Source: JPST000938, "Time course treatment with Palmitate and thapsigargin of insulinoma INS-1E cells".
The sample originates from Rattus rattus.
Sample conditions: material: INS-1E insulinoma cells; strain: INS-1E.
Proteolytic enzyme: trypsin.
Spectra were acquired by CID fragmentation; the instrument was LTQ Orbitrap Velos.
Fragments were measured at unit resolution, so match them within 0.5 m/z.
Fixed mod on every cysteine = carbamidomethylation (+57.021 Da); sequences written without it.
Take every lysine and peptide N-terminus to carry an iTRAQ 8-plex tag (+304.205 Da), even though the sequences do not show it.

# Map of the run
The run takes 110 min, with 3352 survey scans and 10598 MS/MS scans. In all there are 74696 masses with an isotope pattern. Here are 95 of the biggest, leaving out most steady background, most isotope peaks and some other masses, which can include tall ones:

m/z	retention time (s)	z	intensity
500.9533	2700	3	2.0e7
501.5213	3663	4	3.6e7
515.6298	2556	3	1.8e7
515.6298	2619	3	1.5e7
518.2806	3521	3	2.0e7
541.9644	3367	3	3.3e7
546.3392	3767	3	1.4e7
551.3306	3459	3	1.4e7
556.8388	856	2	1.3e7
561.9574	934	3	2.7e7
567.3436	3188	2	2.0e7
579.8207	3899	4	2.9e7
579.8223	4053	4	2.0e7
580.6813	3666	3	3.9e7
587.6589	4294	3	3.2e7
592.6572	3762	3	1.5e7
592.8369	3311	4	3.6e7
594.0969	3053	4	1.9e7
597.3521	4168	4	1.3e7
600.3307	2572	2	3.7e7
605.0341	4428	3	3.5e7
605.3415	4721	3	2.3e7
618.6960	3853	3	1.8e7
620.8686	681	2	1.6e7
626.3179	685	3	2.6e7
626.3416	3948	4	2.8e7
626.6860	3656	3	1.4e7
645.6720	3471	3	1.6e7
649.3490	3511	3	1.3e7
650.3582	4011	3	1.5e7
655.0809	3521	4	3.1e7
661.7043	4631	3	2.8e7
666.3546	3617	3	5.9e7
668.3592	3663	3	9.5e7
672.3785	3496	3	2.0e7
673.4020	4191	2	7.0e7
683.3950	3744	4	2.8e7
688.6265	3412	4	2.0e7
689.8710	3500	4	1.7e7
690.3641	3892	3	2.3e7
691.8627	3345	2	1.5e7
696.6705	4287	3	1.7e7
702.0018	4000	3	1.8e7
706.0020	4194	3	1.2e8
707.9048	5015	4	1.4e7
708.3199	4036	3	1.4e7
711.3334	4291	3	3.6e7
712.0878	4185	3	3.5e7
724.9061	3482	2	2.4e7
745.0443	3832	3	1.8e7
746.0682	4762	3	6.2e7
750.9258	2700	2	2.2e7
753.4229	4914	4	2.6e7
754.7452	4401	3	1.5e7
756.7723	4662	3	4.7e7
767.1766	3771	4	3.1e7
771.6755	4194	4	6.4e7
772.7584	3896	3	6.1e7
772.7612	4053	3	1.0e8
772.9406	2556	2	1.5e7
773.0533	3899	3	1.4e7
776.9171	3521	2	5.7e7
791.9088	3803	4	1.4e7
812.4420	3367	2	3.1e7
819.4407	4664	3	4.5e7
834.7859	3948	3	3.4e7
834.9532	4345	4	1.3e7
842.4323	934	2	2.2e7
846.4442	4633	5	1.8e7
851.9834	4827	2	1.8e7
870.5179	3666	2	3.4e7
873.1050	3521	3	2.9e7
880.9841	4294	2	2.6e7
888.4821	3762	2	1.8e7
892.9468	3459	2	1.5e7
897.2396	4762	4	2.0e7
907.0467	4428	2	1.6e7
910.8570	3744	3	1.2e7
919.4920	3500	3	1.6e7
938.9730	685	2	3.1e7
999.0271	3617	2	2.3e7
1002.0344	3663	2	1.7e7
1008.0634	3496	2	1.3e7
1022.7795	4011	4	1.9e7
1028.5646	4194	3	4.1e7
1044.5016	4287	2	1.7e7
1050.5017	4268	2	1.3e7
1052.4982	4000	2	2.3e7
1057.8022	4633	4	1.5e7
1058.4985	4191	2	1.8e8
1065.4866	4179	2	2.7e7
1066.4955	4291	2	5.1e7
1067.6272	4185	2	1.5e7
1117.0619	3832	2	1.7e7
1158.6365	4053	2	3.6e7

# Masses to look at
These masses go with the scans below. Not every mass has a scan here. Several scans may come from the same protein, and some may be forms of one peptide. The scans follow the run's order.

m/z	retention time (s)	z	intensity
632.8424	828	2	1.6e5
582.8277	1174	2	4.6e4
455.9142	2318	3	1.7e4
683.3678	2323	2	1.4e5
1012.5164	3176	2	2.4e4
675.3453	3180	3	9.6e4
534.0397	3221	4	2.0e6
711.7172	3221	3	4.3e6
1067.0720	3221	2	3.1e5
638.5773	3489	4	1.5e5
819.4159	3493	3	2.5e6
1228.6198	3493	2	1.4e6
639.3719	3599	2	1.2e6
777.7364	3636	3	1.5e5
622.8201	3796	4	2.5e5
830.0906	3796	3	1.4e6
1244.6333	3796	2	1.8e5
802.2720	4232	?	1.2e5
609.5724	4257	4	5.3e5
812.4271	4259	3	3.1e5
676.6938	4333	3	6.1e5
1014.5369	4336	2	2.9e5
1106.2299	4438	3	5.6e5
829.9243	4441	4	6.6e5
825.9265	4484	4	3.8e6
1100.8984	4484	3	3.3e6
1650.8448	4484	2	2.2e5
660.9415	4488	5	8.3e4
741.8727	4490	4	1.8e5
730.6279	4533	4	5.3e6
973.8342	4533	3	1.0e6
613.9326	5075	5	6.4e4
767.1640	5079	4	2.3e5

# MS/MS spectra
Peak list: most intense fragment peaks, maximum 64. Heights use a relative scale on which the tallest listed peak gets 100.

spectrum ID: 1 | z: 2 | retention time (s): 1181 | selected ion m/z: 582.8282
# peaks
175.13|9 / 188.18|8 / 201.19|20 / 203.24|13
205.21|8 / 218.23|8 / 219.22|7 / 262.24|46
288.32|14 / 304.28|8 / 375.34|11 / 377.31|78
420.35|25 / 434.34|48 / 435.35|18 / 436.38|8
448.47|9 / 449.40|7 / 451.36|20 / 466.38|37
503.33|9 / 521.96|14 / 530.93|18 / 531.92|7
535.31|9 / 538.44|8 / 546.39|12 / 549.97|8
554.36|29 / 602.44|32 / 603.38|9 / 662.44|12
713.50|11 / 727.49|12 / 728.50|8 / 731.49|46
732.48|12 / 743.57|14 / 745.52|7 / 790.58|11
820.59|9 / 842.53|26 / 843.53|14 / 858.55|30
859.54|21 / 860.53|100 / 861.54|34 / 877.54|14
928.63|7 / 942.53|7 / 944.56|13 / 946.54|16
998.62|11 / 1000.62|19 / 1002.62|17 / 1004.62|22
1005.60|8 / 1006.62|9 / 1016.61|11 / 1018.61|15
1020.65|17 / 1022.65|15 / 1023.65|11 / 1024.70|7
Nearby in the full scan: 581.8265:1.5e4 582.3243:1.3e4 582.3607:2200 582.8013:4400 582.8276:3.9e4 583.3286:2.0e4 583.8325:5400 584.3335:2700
What each peak is: y1 = 175.13; y2 = 288.32; y3 = 375.34; b1 = 434.34; b1 iso1 = 435.35; y4 = 503.33; a2 = 535.31; y5 = 602.44; y5 iso1 = 603.38; b3 = 662.44; y6-H2O = 713.50; y6 = 731.49; y6 iso1 = 732.48; b4 = 790.58; b5-NH3 = 860.53; b5-NH3 iso1 = 861.54; b5 = 877.54
Top hit: EEVQSLR
Confidence in the match: 75%
Not ruled out: EEVQSIR, probability 5%

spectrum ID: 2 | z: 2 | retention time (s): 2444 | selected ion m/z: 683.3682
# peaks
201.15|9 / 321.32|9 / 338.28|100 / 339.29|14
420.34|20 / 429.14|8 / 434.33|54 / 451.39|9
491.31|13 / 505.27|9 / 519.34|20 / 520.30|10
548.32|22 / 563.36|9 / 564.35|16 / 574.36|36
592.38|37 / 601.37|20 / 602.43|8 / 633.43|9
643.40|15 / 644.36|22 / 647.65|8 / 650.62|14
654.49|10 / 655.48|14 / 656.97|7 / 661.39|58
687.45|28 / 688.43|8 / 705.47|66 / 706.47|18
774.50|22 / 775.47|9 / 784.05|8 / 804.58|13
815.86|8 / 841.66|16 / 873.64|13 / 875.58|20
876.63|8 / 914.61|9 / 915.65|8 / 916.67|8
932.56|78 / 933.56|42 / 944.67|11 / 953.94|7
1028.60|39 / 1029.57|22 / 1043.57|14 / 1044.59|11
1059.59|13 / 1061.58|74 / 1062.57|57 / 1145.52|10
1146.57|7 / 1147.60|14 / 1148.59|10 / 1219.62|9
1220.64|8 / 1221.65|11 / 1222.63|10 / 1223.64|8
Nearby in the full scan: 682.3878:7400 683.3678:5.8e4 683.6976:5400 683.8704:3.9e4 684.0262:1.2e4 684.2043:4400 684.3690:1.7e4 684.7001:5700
What each peak is: y2-NH3 = 321.32; y2 = 338.28; b1 = 434.33; b2 = 491.31; y4 or a3 = 564.35; b3-H2O = 574.36; b3 = 592.38; y5-H2O = 643.40; y5-NH3 = 644.36; y5 = 661.39; b4-H2O = 687.45; b4-H2O iso1 = 688.43; b4 = 705.47; b4 iso1 = 706.47; y6 = 774.50; y6 iso1 = 775.47; y7 = 875.58; y7 iso1 = 876.63; y8 = 932.56; y8 iso1 = 933.56; b7 = 1028.60; b7 iso1 = 1029.57
Top hit: EGTIPPEYR
Confidence in the match: 99%
Not ruled out: n/a

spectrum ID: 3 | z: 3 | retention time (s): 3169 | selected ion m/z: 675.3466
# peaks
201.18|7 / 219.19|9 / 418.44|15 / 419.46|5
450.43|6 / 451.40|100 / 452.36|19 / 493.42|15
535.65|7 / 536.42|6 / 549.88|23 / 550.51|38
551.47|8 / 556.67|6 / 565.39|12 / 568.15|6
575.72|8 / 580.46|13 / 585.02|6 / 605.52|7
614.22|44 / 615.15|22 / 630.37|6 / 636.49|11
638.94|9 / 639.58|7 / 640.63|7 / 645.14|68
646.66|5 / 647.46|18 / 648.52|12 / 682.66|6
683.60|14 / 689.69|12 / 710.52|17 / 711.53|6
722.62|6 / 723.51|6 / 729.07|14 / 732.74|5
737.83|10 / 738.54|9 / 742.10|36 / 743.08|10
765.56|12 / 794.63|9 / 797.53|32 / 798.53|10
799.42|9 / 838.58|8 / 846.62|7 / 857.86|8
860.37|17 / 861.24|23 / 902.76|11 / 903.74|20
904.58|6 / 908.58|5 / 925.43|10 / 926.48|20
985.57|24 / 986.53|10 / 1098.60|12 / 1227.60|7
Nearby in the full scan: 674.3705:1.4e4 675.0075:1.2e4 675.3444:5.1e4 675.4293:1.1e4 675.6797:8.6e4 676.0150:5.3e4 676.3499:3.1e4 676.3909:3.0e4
What each peak is: b1 = 418.44; b1 iso1 = 419.46; y1 = 451.40; y1 iso1 = 452.36; b6++ = 493.42; b7++ = 549.88; y2 = 550.51; y2 iso1 = 551.47; b2 = 565.39; y7-H2O++ = 585.02; b8-H2O++ = 605.52; b8++ = 614.22; b3 = 636.49; y3 = 710.52; y3 iso1 = 711.53; b4 = 723.51; b10-H2O++ = 729.07; b10++ = 737.83; y4 = 797.53; y4 iso1 = 798.53; b5 = 838.58; y5-H2O = 908.58; y5 = 926.48; b6 = 985.57; b6 iso1 = 986.53; b7 = 1098.60; b8 = 1227.60
Top hit: LM(ox)ASDM(ox)IESCVK
Confidence in the match: 99%
Not ruled out: n/a

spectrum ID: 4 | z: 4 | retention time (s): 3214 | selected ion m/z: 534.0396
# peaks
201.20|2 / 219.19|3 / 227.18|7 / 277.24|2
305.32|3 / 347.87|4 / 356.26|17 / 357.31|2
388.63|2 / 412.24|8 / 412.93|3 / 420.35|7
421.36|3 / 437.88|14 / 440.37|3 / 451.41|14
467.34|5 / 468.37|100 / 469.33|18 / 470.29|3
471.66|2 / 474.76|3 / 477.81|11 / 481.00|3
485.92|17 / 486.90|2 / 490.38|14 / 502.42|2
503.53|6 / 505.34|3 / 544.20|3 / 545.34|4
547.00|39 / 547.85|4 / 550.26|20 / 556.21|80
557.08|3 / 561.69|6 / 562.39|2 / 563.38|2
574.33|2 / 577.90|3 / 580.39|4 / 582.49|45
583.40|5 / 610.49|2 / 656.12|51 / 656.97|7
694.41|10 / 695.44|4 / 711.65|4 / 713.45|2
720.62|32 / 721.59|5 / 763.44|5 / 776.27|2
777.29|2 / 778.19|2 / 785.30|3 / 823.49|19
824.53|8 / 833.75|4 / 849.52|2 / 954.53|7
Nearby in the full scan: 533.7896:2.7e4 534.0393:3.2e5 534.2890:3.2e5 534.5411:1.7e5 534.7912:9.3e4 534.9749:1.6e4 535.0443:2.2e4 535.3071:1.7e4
What each peak is: y8+++ = 437.88; a1 = 440.37; y1 = 451.41; b1 = 468.37; b1 iso1 = 469.33; b5++ = 485.92; y5++ = 490.38; y6++ = 547.00; y11+++ = 556.21; y2-H2O = 562.39; b7++ = 577.90; y2 = 580.39; y7++ = 582.49; y8++ or b8++ = 656.12; b3 = 694.41; b3 iso1 = 695.44; b9++ = 713.45; y9++ = 720.62; y4 or b4 = 823.49
Top hit: YPEEFALRDQEK
Confidence in the match: 99%
Not ruled out: n/a

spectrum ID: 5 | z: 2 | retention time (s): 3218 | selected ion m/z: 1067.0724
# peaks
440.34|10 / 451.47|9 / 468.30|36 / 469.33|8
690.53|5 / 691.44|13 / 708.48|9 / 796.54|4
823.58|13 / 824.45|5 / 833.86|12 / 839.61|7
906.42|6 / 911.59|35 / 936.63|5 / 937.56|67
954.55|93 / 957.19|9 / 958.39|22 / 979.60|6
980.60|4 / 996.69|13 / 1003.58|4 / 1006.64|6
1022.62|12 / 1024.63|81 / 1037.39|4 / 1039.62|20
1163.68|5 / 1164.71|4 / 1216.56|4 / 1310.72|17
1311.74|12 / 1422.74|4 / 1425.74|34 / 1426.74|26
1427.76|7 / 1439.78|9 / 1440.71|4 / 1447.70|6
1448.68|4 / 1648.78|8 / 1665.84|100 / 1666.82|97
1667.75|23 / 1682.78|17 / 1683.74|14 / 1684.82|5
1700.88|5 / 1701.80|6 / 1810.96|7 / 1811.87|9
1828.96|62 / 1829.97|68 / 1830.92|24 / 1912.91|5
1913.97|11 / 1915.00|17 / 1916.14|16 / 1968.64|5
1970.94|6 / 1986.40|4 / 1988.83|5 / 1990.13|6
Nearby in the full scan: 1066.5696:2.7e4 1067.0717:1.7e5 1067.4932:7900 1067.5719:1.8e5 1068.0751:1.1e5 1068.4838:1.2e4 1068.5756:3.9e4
What each peak is: a1 = 440.34; y1 = 451.47; b1 = 468.30; b1 iso1 = 469.33; y3-H2O = 690.53; y3-NH3 = 691.44; y3 = 708.48; y4 or b4 = 823.58; y5 = 979.60; y5 iso1 = 980.60; y7 = 1163.68; y7 iso1 = 1164.71; y8 or b8 = 1310.72; y9-NH3 = 1422.74; b9 = 1425.74; b9 iso1 = 1426.74; y9 = 1439.78; y9 iso1 = 1440.71; y11-NH3 = 1648.78; y11 = 1665.84; y11 iso1 = 1666.82; b11 = 1682.78; b11 iso1 = 1683.74
Top hit: YPEEFALRDQEK
Confidence in the match: 99%
Not ruled out: n/a

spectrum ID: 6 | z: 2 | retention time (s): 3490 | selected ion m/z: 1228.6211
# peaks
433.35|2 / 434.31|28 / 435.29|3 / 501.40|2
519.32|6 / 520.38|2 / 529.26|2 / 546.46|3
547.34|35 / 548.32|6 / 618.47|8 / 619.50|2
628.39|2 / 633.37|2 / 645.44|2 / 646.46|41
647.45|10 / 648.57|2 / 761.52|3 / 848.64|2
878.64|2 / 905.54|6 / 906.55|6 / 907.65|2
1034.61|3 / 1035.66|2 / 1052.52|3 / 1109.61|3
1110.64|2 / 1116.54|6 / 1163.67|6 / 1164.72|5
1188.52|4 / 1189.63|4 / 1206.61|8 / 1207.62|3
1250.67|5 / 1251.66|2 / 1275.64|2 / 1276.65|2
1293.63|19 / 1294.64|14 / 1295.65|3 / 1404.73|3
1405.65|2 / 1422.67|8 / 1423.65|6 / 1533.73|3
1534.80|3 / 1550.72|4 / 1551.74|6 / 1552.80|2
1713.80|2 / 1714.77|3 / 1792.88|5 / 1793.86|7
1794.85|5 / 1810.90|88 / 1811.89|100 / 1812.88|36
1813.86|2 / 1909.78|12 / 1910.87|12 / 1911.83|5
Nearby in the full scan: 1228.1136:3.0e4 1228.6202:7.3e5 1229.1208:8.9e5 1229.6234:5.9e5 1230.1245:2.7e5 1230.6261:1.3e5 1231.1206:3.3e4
What each peak is: b1 = 434.31; b1 iso1 = 435.29; a2 = 519.32; b2-H2O = 529.26; b2 = 547.34; b2 iso1 = 548.32; a3 = 618.47; b3-H2O = 628.39; y6 = 633.37; b3 = 646.46; y8 = 761.52; y10 = 905.54; b5 = 906.55; b5 iso1 = 907.65; b6 = 1034.61; b6 iso1 = 1035.66; y11 = 1052.52; y12 = 1109.61; y12 iso1 = 1110.64; b7 = 1163.67; b7 iso1 = 1164.72; y13-H2O = 1188.52; y13-NH3 = 1189.63; y13 = 1206.61; y13 iso1 = 1207.62; b8 = 1250.67; b8 iso1 = 1251.66; y14-H2O = 1275.64; y14-NH3 = 1276.65; y14 = 1293.63; y14 iso1 = 1294.64; y15 = 1422.67; y15 iso1 = 1423.65; b11-NH3 = 1534.80; y16 = 1550.72; b11 = 1551.74; b11 iso1 = 1552.80; y17 = 1713.80; y18-H2O = 1792.88; y18-NH3 = 1793.86; y18-NH3 iso1 = 1794.85; y18 = 1810.90; y18 iso1 = 1811.89; y19 = 1909.78; y19 iso1 = 1910.87
Top hit: EIVPYQESPGFGSGAGQSVSR
Confidence in the match: 99%
Not ruled out: n/a

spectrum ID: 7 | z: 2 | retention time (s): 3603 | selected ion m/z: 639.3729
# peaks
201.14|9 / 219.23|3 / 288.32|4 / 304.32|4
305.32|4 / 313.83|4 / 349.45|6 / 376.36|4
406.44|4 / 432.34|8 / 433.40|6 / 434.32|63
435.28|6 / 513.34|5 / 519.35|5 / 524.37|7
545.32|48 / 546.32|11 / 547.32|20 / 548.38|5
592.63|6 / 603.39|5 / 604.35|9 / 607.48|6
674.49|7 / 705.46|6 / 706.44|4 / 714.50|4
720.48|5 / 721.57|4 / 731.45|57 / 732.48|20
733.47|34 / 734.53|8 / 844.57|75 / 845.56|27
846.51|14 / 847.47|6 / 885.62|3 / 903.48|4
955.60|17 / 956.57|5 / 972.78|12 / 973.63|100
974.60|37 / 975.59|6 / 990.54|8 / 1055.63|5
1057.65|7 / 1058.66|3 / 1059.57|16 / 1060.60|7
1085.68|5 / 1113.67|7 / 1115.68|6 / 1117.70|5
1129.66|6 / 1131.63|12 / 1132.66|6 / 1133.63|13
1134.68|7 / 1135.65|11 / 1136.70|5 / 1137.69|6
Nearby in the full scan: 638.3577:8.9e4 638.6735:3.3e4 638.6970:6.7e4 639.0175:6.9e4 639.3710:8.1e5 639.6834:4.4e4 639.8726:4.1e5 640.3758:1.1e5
What each peak is: y2 = 288.32; a1 = 406.44; y4 = 432.34; b1 = 434.32; b1 iso1 = 435.28; a2 = 519.35; y5 = 545.32; y5 iso1 = 546.32; b2 = 547.32; b2 iso1 = 548.38; b3 = 604.35; y6 = 674.49; a4 = 705.46; y7-NH3 = 714.50; y7 = 731.45; y7 iso1 = 732.48; b4 = 733.47; b4 iso1 = 734.53; y8 = 844.57; y8 iso1 = 845.56; b6-H2O = 885.62; b6 = 903.48; b7 = 990.54; b8-H2O = 1085.68
Top hit: ELGELGSLR
Confidence in the match: 99%
Not ruled out: n/a

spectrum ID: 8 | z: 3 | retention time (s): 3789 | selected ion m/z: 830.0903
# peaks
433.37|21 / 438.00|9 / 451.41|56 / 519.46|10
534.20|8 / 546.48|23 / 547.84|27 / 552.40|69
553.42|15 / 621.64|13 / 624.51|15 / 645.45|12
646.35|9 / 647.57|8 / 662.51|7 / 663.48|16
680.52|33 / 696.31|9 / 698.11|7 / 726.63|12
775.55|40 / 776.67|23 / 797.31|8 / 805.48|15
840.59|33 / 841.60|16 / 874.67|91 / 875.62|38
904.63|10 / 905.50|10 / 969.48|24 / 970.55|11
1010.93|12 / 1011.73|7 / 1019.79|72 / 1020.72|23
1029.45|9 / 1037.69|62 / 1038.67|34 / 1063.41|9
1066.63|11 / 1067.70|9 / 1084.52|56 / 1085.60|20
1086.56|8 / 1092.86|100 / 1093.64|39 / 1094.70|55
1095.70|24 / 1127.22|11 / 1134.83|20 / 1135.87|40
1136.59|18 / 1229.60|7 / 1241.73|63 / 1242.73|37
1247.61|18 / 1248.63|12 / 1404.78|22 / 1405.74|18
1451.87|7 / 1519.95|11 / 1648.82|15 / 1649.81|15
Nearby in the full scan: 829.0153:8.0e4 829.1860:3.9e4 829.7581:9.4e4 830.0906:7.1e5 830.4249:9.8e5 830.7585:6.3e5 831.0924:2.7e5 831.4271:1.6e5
What each peak is: b1 = 433.37; b5++ = 438.00; y1 = 451.41; b6++ = 519.46; b2 = 546.48; b7++ = 547.84; y2 = 552.40; y2 iso1 = 553.42; b8++ = 621.64; y7++ = 624.51; y3-H2O = 662.51; y3-NH3 = 663.48; y3 = 680.52; y8++ = 698.11; y9++ = 726.63; b4 = 775.55; b4 iso1 = 776.67; y4 = 840.59; y4 iso1 = 841.60; b5 = 874.67; b5 iso1 = 875.62; y5 = 969.48; y5 iso1 = 970.55; b14++ = 1019.79; b6 = 1037.69; b6 iso1 = 1038.67; y6-H2O = 1066.63; y6-H2O iso1 = 1067.70; y6 = 1084.52; y6 iso1 = 1085.60; b7 = 1094.70; b7 iso1 = 1095.70; y7-H2O = 1229.60; b8 = 1241.73; b8 iso1 = 1242.73; y7 = 1247.61; y7 iso1 = 1248.63; b9 = 1404.78; b9 iso1 = 1405.74; y9 = 1451.87; b10 = 1519.95; b11 = 1648.82; b11 iso1 = 1649.81
Top hit: QITQVYGFYDECQTK
Confidence in the match: 99%
Not ruled out: n/a

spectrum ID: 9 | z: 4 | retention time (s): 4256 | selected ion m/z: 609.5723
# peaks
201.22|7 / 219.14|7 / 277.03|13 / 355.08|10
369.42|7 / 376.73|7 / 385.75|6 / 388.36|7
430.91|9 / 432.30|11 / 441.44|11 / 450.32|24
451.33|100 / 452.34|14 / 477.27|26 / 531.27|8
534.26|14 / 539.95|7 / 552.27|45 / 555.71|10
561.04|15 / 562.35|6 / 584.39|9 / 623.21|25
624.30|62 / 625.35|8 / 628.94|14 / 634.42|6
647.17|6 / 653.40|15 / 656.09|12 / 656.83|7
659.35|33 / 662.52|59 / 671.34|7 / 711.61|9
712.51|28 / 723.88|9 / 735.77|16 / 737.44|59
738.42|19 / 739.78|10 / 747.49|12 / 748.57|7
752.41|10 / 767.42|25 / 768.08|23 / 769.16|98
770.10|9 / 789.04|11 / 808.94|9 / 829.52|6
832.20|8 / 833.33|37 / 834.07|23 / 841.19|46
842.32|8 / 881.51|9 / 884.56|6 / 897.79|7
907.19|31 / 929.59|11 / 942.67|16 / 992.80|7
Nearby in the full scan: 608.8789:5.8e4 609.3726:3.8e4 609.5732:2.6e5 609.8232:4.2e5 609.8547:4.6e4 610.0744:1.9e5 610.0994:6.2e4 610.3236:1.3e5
What each peak is: y4++ = 385.75; y5++ = 450.32; y1 = 451.33; y1 iso1 = 452.34; b2 = 477.27; y2 = 552.27; b3 = 624.30; b3 iso1 = 625.35; b9++ = 656.09; b10++ = 712.51; y10-H2O++ = 723.88; b4 = 737.44; b4 iso1 = 738.42; y4-H2O = 752.41; y11-H2O++ = 767.42; b11++ = 769.16; b12++ = 833.33; y5-H2O = 881.51; b5 = 884.56; b13++ = 907.19; b14++ = 942.67
Top hit: GDFLFSSDHLIEM(ox)ATK
Confidence in the match: 99%
Not ruled out: n/a

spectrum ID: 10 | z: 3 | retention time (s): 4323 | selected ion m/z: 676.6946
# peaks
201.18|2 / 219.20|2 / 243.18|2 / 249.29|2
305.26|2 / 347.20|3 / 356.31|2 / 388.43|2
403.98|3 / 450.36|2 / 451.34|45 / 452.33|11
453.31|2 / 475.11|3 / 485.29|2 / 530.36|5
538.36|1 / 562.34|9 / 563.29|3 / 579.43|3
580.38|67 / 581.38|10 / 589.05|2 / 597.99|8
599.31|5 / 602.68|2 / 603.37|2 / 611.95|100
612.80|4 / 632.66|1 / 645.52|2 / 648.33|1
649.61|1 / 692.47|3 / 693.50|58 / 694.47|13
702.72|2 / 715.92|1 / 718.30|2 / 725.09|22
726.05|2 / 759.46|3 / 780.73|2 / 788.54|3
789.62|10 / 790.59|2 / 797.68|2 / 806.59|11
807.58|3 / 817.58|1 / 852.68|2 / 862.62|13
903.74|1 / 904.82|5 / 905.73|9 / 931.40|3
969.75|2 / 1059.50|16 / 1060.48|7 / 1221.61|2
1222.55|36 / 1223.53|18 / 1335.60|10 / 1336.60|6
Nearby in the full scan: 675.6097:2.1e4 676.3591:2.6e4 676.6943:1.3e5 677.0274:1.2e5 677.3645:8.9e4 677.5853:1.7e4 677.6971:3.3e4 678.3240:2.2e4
What each peak is: y3++ = 347.20; y4++ = 403.98; y1 = 451.34; b6++ = 530.36; y2-H2O = 562.34; y2-H2O iso1 = 563.29; y2 = 580.38; y7-H2O++ = 597.99; b2 = 599.31; b7++ = 611.95; y3 = 693.50; y3 iso1 = 694.47; b9++ = 725.09; b3 = 759.46; y4-H2O = 788.54; b10++ or y4-NH3 = 789.62; y4 = 806.59; y4 iso1 = 807.58; b5 = 931.40; y5 = 969.75; b6 = 1059.50; b6 iso1 = 1060.48; b7 = 1222.55; b7 iso1 = 1223.53; b8 = 1335.60; b8 iso1 = 1336.60
Top hit: FFCGDQYILEK
Confidence in the match: 99%
Not ruled out: n/a

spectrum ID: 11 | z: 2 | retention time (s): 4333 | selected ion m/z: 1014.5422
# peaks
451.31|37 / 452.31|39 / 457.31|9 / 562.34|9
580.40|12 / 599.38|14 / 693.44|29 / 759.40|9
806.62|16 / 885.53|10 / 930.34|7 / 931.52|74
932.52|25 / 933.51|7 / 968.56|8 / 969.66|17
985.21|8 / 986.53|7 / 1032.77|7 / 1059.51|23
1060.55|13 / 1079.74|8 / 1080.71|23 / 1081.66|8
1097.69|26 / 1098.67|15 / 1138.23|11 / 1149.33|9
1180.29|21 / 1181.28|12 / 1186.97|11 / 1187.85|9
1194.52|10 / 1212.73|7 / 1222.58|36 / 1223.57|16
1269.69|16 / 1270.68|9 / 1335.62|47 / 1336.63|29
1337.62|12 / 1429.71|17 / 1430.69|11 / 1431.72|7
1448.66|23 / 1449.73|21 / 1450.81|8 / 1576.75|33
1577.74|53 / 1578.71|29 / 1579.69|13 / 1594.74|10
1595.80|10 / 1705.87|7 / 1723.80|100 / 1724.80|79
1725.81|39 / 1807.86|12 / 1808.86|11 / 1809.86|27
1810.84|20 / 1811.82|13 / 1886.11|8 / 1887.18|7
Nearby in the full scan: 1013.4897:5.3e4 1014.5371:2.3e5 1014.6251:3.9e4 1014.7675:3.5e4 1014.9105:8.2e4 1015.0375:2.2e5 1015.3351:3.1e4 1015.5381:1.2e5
Same neutral mass as scan 10, at another charge and at about the same time. Shared peaks include scan 10's b6, b7, b8, y1, y2, y3, y4 and y5.
What each peak is: y1 = 451.31; b1 = 452.31; y2-H2O = 562.34; y2 = 580.40; b2 = 599.38; y3 = 693.44; b3 = 759.40; y4 = 806.62; b5 = 931.52; b5 iso1 = 932.52; y5 = 969.66; b6 = 1059.51; b6 iso1 = 1060.55; y6-H2O = 1079.74; y6-NH3 = 1080.71; y6-NH3 iso1 = 1081.66; y6 = 1097.69; y6 iso1 = 1098.67; y7 = 1212.73; b7 = 1222.58; b7 iso1 = 1223.57; y8 = 1269.69; y8 iso1 = 1270.68; b8 = 1335.62; b8 iso1 = 1336.63; y9 = 1429.71; b9 = 1448.66; b9 iso1 = 1449.73; y10 = 1576.75; b10 = 1577.74; b10 iso1 = 1578.71
Top hit: FFCGDQYILEK
Confidence in the match: 99%
Not ruled out: n/a

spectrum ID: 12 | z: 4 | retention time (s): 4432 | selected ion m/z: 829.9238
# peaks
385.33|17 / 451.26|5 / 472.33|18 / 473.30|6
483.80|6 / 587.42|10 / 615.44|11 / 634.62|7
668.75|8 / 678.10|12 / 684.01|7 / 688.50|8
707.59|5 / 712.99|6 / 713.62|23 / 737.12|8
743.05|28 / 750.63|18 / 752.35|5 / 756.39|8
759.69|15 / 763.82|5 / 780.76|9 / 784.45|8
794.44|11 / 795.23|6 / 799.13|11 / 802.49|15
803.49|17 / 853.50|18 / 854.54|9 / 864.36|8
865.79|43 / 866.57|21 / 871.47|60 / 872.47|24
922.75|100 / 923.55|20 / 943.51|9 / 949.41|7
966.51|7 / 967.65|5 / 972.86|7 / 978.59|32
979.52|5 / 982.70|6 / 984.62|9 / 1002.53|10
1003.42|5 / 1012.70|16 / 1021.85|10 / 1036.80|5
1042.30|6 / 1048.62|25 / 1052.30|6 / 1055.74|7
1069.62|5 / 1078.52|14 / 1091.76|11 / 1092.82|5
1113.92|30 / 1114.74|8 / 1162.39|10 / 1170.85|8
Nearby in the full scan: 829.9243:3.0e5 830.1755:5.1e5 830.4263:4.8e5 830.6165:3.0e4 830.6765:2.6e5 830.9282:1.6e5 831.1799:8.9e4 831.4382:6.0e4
What each peak is: none made
Top hit: none found

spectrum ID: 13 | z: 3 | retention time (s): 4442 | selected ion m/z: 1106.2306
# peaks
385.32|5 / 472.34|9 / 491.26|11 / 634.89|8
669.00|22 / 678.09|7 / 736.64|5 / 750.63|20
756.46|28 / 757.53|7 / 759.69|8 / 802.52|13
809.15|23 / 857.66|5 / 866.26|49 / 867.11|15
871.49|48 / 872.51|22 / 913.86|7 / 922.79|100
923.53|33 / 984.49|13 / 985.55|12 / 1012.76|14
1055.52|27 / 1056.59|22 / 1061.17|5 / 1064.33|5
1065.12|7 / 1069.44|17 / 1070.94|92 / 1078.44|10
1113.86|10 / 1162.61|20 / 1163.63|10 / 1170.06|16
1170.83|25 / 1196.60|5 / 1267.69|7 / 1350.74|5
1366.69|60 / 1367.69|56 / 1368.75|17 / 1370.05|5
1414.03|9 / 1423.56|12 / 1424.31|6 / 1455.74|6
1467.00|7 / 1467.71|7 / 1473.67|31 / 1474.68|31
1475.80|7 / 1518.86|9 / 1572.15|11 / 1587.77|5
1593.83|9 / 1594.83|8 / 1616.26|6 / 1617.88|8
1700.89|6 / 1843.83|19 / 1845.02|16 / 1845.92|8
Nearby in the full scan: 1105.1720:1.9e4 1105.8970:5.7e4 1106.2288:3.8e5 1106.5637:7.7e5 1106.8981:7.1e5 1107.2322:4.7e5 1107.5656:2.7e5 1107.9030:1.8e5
What each peak is: none made
Top hit: unidentified

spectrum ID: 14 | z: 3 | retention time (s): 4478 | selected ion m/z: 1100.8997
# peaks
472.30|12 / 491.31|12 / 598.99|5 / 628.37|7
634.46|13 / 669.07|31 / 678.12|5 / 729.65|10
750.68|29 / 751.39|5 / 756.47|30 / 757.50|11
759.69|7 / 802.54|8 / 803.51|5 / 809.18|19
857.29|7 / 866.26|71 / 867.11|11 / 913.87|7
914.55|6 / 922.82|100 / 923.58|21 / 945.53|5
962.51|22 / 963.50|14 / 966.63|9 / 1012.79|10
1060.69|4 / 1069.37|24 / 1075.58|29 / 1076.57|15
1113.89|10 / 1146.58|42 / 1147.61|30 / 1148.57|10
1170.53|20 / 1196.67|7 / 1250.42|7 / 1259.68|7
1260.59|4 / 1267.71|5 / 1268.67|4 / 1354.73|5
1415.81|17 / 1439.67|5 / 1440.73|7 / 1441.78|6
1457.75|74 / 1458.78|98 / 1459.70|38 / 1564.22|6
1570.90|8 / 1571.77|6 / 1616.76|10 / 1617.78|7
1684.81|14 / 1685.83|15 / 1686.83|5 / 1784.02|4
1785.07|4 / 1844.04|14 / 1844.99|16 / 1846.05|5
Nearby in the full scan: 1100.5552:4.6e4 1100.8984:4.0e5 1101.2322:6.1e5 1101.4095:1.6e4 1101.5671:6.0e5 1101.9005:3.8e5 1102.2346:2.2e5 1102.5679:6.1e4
What each peak is: y4 = 472.30; b2 = 491.31; b8++ = 598.99; b3 = 628.37; b9++ = 634.46; b10-H2O++ = 669.07; b10++ = 678.12; y13++ = 729.65; b4 = 756.47; b4 iso1 = 757.50; b11++ = 759.69; y7 = 802.54; y7 iso1 = 803.51; b12++ = 809.18; b13++ = 866.26; b14++ = 922.82; y8-NH3 = 945.53; y8 = 962.51; y8 iso1 = 963.50; b6 = 966.63; b16-H2O++ = 1012.79; b17-H2O++ = 1069.37; y9 = 1075.58; y9 iso1 = 1076.57; b18++ = 1113.89; y10 = 1146.58; y10 iso1 = 1147.61; b19++ = 1170.53; b8 = 1196.67; b20++ = 1250.42; y11 = 1259.68; y11 iso1 = 1260.59; b9 = 1267.71; b9 iso1 = 1268.67; b10 = 1354.73; y13-NH3 = 1440.73; y13-NH3 iso1 = 1441.78; y13 = 1457.75; b24++ = 1458.78; y14 = 1570.90; y14 iso1 = 1571.77; b12 = 1616.76; b12 iso1 = 1617.78; y15 = 1684.81; y15 iso1 = 1685.83; y16 = 1784.02; y16 iso1 = 1785.07; b14 = 1844.04; b14 iso1 = 1844.99
Top hit: ADHQPLTEASYVNLPTIALCNTDSPLR
Confidence in the match: 99%
Not ruled out: n/a

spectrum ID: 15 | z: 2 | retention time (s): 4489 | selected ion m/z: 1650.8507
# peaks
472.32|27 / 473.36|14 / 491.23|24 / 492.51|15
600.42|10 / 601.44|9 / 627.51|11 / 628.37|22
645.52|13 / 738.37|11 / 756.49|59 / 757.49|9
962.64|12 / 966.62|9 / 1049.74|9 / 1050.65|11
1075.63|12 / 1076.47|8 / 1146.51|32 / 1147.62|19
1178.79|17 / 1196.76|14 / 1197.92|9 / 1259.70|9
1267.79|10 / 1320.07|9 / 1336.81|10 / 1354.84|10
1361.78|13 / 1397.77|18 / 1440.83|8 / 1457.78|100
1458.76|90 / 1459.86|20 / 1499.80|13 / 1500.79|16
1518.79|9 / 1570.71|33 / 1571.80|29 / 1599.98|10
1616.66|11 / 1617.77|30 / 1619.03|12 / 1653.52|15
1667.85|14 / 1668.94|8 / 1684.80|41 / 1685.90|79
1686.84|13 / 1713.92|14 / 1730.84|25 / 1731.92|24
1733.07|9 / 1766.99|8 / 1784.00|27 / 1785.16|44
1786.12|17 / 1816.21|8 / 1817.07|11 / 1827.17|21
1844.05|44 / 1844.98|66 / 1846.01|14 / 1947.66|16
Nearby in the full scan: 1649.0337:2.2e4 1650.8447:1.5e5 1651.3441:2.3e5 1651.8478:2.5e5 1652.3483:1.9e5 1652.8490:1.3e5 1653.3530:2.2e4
The same neutral mass as scan 14, in a different charge state and at about the same time. The peaks in common include scan 14's y8, y9, y10, y11, y13, y14, y15 and y16.
What each peak is: y4 = 472.32; b2 = 491.23; a3 = 600.42; b3 = 628.37; b4-H2O = 738.37; b4 = 756.49; b4 iso1 = 757.49; y8 = 962.64; b6 = 966.62; b7-H2O = 1049.74; b7-NH3 = 1050.65; y9 = 1075.63; y9 iso1 = 1076.47; y10 = 1146.51; y10 iso1 = 1147.62; b8-H2O = 1178.79; b8 = 1196.76; b8 iso1 = 1197.92; y11 = 1259.70; b9 = 1267.79; b10-H2O = 1336.81; b10 = 1354.84; y13-NH3 = 1440.83; y13 = 1457.78; y13 iso1 = 1458.76; b11-H2O = 1499.80; b11-NH3 = 1500.79; y14 = 1570.71; y14 iso1 = 1571.80; b12-NH3 = 1599.98; b12 = 1616.66; y15-NH3 = 1667.85; y15-NH3 iso1 = 1668.94; y15 = 1684.80; b13-NH3 = 1713.92; b13 = 1730.84; b13 iso1 = 1731.92; y16-NH3 = 1766.99; y16 = 1784.00; a14 = 1816.21; b14 = 1844.05
Top hit: ADHQPLTEASYVNLPTIALCNTDSPLR
Confidence in the match: 90%
Not ruled out: n/a

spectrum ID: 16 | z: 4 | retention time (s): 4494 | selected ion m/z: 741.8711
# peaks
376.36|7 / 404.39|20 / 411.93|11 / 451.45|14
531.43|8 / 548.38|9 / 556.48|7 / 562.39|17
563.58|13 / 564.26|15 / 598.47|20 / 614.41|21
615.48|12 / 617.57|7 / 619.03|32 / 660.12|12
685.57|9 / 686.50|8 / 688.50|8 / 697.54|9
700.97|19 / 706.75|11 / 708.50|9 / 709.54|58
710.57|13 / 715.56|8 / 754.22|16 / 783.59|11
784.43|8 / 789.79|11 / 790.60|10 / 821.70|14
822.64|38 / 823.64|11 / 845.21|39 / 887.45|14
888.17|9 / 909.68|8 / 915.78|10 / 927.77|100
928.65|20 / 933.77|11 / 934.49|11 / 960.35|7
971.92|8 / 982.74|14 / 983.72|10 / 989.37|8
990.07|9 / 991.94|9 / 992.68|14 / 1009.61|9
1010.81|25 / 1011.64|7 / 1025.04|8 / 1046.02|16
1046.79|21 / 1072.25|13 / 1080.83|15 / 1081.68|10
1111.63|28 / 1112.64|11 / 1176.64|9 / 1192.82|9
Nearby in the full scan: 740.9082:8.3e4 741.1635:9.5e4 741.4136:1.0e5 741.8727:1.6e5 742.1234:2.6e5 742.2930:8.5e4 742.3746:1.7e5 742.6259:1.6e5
What each peak is: a1 = 376.36; b1 = 404.39; b7++ = 556.48; b3 = 562.39; y2 = 598.47; y13+++ = 619.03; b4 = 709.54; b4 iso1 = 710.57; y11++ = 821.70; b5 = 822.64; b5 iso1 = 823.64; y13++ = 927.77; b15++ = 1010.81; b16++ = 1046.02; y15++ = 1072.25; b7 = 1111.63; b7 iso1 = 1112.64
Top hit: VTGFLCEPDPVHFSEAM(ox)EKF
Confidence in the match: 95%
Not ruled out: n/a

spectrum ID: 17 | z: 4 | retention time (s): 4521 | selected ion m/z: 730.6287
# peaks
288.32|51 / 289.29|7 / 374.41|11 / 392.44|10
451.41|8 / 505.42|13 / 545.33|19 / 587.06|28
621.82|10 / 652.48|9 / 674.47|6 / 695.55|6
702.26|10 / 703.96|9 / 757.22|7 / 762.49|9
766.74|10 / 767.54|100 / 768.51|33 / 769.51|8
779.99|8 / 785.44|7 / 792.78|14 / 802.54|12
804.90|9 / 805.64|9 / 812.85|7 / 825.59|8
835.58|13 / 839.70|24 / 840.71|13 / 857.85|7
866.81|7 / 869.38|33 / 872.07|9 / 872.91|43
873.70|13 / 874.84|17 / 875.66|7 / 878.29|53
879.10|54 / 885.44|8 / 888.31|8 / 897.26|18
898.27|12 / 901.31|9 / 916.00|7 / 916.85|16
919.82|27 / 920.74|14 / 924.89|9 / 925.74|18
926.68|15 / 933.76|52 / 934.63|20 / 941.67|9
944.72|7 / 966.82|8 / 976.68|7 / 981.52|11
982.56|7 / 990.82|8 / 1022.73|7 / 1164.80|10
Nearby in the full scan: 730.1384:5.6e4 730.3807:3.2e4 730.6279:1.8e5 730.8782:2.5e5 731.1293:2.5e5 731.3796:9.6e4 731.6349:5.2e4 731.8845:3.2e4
What each peak is: y2 = 288.32; b1 = 392.44; b2 = 505.42; y4 = 545.33; y9++ = 587.06; b8++ = 621.82; b3 = 652.48; y5 = 674.47; b9++ = 695.55; y11++ = 702.26; b4 = 767.54; b4 iso1 = 768.51; y6-NH3 = 785.44; b17+++ = 792.78; y6 = 802.54; y13++ = 839.70; b12++ = 874.84; b19+++ = 878.29; y14++ = 897.26; b14++ = 981.52
Top hit: SIFDGFRDFQTETIRQEQELR
Confidence in the match: 99%
Not ruled out: n/a

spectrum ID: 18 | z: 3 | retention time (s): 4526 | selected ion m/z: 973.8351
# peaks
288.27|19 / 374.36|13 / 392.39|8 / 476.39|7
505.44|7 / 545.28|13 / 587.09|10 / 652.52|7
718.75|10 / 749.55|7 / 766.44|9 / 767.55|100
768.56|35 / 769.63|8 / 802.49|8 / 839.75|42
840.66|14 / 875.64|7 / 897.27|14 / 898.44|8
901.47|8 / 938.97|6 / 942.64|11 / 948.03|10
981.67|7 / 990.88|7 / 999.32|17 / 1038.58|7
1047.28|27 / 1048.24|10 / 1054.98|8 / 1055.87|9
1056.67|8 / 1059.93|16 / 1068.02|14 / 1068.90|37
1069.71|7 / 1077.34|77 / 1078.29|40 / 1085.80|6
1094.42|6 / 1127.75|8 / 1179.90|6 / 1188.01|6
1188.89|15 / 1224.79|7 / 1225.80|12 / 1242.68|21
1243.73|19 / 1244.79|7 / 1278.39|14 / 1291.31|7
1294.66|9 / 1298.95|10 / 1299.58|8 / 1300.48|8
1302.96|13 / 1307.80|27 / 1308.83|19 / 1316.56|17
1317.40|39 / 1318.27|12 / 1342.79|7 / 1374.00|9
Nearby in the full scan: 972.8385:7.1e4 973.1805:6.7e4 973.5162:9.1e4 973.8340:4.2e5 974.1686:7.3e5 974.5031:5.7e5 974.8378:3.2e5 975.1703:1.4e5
Same neutral mass as scan 17, at another charge and at about the same time. Shared peaks include scan 17's b4, b14++, y2, y4, y6, y9++, y13++ and y14++.
What each peak is: y2 = 288.27; b1 = 392.39; b2 = 505.44; y4 = 545.28; y9++ = 587.09; b3 = 652.52; y17+++ = 718.75; b4 = 767.55; b4 iso1 = 768.56; y6 = 802.49; y13++ = 839.75; y14++ = 897.27; b14++ = 981.67; b15++ = 1059.93; y17++ = 1077.34; b7 = 1127.75; b17++ = 1188.01; b8-H2O = 1224.79; b8-NH3 = 1225.80; b8 = 1242.68; b8 iso1 = 1243.73; b19-H2O++ = 1307.80; b19++ = 1316.56
Top hit: SIFDGFRDFQTETIRQEQELR
Confidence in the match: 99%
Not ruled out: n/a

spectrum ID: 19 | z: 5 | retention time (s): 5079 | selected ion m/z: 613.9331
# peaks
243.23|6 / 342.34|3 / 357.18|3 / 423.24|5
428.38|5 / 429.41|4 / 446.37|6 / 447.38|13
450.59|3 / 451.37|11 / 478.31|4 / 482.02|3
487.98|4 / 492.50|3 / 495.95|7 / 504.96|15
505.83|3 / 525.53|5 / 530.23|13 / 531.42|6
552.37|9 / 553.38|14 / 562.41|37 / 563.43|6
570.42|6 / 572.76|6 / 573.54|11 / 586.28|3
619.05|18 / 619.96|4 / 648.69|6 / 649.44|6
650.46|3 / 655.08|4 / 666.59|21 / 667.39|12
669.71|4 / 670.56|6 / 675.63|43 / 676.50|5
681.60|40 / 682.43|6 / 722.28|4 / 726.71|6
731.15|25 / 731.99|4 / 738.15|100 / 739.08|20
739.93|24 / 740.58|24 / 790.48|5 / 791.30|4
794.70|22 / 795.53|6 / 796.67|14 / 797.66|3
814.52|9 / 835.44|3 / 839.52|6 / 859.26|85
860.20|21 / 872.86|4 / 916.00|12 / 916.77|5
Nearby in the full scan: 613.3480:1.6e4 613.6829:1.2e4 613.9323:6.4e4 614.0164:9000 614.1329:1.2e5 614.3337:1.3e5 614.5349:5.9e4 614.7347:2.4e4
What each peak is: y1 = 451.37; y6++ = 504.96; y2 = 552.37; y7++ = 562.41; y8++ = 619.05; y3-H2O = 649.44; y9++ = 675.63; b10++ = 681.60; b11++ = 738.15; y10++ = 739.93; b12++ = 794.70; y11++ = 796.67; y4 = 814.52; b13++ = 859.26; b14++ = 916.00
Top hit: LLFGHSTEGDILELIDGHFDTK
Confidence in the match: 99%
Not ruled out: n/a

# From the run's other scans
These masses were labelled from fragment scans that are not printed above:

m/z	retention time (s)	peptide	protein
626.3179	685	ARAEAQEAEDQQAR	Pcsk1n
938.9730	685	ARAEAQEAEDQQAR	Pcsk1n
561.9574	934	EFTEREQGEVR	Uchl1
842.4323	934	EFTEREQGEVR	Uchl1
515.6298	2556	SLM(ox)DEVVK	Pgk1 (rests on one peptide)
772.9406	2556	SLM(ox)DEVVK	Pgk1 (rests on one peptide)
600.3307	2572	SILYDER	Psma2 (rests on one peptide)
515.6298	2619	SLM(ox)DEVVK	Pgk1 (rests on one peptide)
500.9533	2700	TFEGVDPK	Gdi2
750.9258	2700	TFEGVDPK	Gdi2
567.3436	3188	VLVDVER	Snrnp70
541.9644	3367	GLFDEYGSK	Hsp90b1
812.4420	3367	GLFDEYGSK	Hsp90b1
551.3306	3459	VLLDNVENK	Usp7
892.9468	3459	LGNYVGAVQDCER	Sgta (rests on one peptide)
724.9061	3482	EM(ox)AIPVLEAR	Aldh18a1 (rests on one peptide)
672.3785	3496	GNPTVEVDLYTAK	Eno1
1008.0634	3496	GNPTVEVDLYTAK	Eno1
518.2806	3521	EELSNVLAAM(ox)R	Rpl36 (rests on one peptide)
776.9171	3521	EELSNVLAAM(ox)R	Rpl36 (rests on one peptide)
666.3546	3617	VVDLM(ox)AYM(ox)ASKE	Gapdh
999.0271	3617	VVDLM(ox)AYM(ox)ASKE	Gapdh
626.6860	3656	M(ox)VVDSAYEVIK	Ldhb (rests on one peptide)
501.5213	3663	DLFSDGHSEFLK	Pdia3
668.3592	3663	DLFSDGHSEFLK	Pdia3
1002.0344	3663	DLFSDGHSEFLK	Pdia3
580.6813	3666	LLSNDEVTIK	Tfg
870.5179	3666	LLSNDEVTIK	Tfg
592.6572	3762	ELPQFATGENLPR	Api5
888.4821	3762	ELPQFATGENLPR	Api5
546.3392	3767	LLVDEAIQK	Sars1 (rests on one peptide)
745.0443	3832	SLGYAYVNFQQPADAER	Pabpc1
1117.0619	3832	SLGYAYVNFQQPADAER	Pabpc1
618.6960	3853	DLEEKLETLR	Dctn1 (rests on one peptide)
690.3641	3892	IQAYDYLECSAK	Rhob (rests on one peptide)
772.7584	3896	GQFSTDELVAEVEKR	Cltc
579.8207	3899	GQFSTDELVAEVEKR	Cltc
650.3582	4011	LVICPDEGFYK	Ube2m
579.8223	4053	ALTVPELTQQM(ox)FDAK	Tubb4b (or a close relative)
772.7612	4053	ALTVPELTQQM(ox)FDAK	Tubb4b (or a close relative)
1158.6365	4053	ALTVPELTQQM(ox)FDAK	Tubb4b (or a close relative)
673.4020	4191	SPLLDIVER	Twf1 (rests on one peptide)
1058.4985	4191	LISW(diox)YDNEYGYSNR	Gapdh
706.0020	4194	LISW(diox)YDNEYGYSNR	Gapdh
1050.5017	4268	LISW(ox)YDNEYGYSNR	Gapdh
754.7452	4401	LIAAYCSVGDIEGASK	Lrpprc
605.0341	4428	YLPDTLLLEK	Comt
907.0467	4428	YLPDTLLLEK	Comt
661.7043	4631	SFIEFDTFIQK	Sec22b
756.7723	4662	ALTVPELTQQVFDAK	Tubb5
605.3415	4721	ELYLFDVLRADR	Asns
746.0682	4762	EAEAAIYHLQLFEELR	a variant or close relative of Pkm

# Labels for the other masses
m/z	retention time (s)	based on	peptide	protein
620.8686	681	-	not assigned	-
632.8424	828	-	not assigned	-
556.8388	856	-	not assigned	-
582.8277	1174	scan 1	EEVQSLR (I or L uncertain)	Numa1
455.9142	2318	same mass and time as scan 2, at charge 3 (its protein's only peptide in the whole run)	EGTIPPEYR	Cast (rests on one peptide)
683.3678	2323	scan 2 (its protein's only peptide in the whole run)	EGTIPPEYR	Cast (rests on one peptide)
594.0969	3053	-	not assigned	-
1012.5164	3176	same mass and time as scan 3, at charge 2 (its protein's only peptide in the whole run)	LM(ox)ASDM(ox)IESCVK	Cadps (rests on one peptide)
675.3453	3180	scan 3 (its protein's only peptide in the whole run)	LM(ox)ASDM(ox)IESCVK	Cadps (rests on one peptide)
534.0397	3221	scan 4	YPEEFALRDQEK	Pfkfb2
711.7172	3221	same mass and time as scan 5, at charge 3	YPEEFALRDQEK	Pfkfb2
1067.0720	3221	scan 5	YPEEFALRDQEK	Pfkfb2
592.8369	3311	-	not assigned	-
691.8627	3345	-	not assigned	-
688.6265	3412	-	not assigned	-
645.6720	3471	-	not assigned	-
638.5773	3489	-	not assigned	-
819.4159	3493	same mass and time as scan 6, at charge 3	EIVPYQESPGFGSGAGQSVSR	Crybg3
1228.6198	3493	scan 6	EIVPYQESPGFGSGAGQSVSR	Crybg3
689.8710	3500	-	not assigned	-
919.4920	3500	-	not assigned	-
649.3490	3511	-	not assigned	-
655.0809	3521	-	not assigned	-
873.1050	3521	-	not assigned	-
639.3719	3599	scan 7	ELGELGSLR	Numa1
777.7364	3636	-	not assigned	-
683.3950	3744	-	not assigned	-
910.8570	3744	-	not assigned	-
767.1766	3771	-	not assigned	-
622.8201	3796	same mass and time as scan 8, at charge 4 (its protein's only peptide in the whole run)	QITQVYGFYDECQTK	Ppp6c (rests on one peptide)
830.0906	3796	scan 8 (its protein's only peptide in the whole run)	QITQVYGFYDECQTK	Ppp6c (rests on one peptide)
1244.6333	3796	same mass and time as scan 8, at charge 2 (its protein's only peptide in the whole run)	QITQVYGFYDECQTK	Ppp6c (rests on one peptide)
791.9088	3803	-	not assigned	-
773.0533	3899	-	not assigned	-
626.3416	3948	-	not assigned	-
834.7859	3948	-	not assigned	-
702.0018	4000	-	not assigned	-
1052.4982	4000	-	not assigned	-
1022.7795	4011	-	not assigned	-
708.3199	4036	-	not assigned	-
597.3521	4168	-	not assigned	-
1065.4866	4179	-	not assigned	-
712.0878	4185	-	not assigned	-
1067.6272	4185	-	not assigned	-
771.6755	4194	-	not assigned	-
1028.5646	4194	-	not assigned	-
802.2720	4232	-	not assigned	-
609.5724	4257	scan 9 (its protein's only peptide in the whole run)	GDFLFSSDHLIEM(ox)ATK	Myo1b (rests on one peptide)
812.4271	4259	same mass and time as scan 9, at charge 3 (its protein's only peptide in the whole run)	GDFLFSSDHLIEM(ox)ATK	Myo1b (rests on one peptide)
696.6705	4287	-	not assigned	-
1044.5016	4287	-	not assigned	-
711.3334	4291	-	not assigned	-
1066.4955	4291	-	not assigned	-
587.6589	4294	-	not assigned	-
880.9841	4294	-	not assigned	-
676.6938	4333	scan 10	FFCGDQYILEK	Crybg3
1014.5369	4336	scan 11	FFCGDQYILEK	Crybg3
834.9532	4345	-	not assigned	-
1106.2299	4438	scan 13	not assigned	-
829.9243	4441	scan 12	not assigned	-
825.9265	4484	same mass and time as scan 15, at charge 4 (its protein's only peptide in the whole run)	ADHQPLTEASYVNLPTIALCNTDSPLR	Rpsa (rests on one peptide)
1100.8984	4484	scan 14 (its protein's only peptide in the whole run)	ADHQPLTEASYVNLPTIALCNTDSPLR	Rpsa (rests on one peptide)
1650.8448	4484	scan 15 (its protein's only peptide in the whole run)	ADHQPLTEASYVNLPTIALCNTDSPLR	Rpsa (rests on one peptide)
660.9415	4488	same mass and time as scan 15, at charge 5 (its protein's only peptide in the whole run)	ADHQPLTEASYVNLPTIALCNTDSPLR	Rpsa (rests on one peptide)
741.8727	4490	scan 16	VTGFLCEPDPVHFSEAM(ox)EKF	Alg2
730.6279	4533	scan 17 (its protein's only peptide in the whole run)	SIFDGFRDFQTETIRQEQELR	Ubxn7 (rests on one peptide)
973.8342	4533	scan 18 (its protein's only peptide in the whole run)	SIFDGFRDFQTETIRQEQELR	Ubxn7 (rests on one peptide)
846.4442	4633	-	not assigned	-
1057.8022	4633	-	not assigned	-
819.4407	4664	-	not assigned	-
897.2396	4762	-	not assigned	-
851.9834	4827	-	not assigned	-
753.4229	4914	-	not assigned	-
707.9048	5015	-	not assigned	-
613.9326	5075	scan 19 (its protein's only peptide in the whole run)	LLFGHSTEGDILELIDGHFDTK	Enoph1 (rests on one peptide)
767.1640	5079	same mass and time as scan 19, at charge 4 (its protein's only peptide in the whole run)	LLFGHSTEGDILELIDGHFDTK	Enoph1 (rests on one peptide)

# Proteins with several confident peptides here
- Scans 1 and 7: 2 peptides of Nuclear mitotic apparatus protein 1 (Numa1, F1LW91, Rattus norvegicus). These scans cover residues 1286-1292 and 1399-1407 of its 2106 residues.
- Scans 6, 10 and 11: 2 peptides of Crystallin beta-gamma domain containing 3 (Crybg3, M0RDY6, Rattus norvegicus). These scans cover residues 1376-1396 and 2605-2615 of its 2952 residues.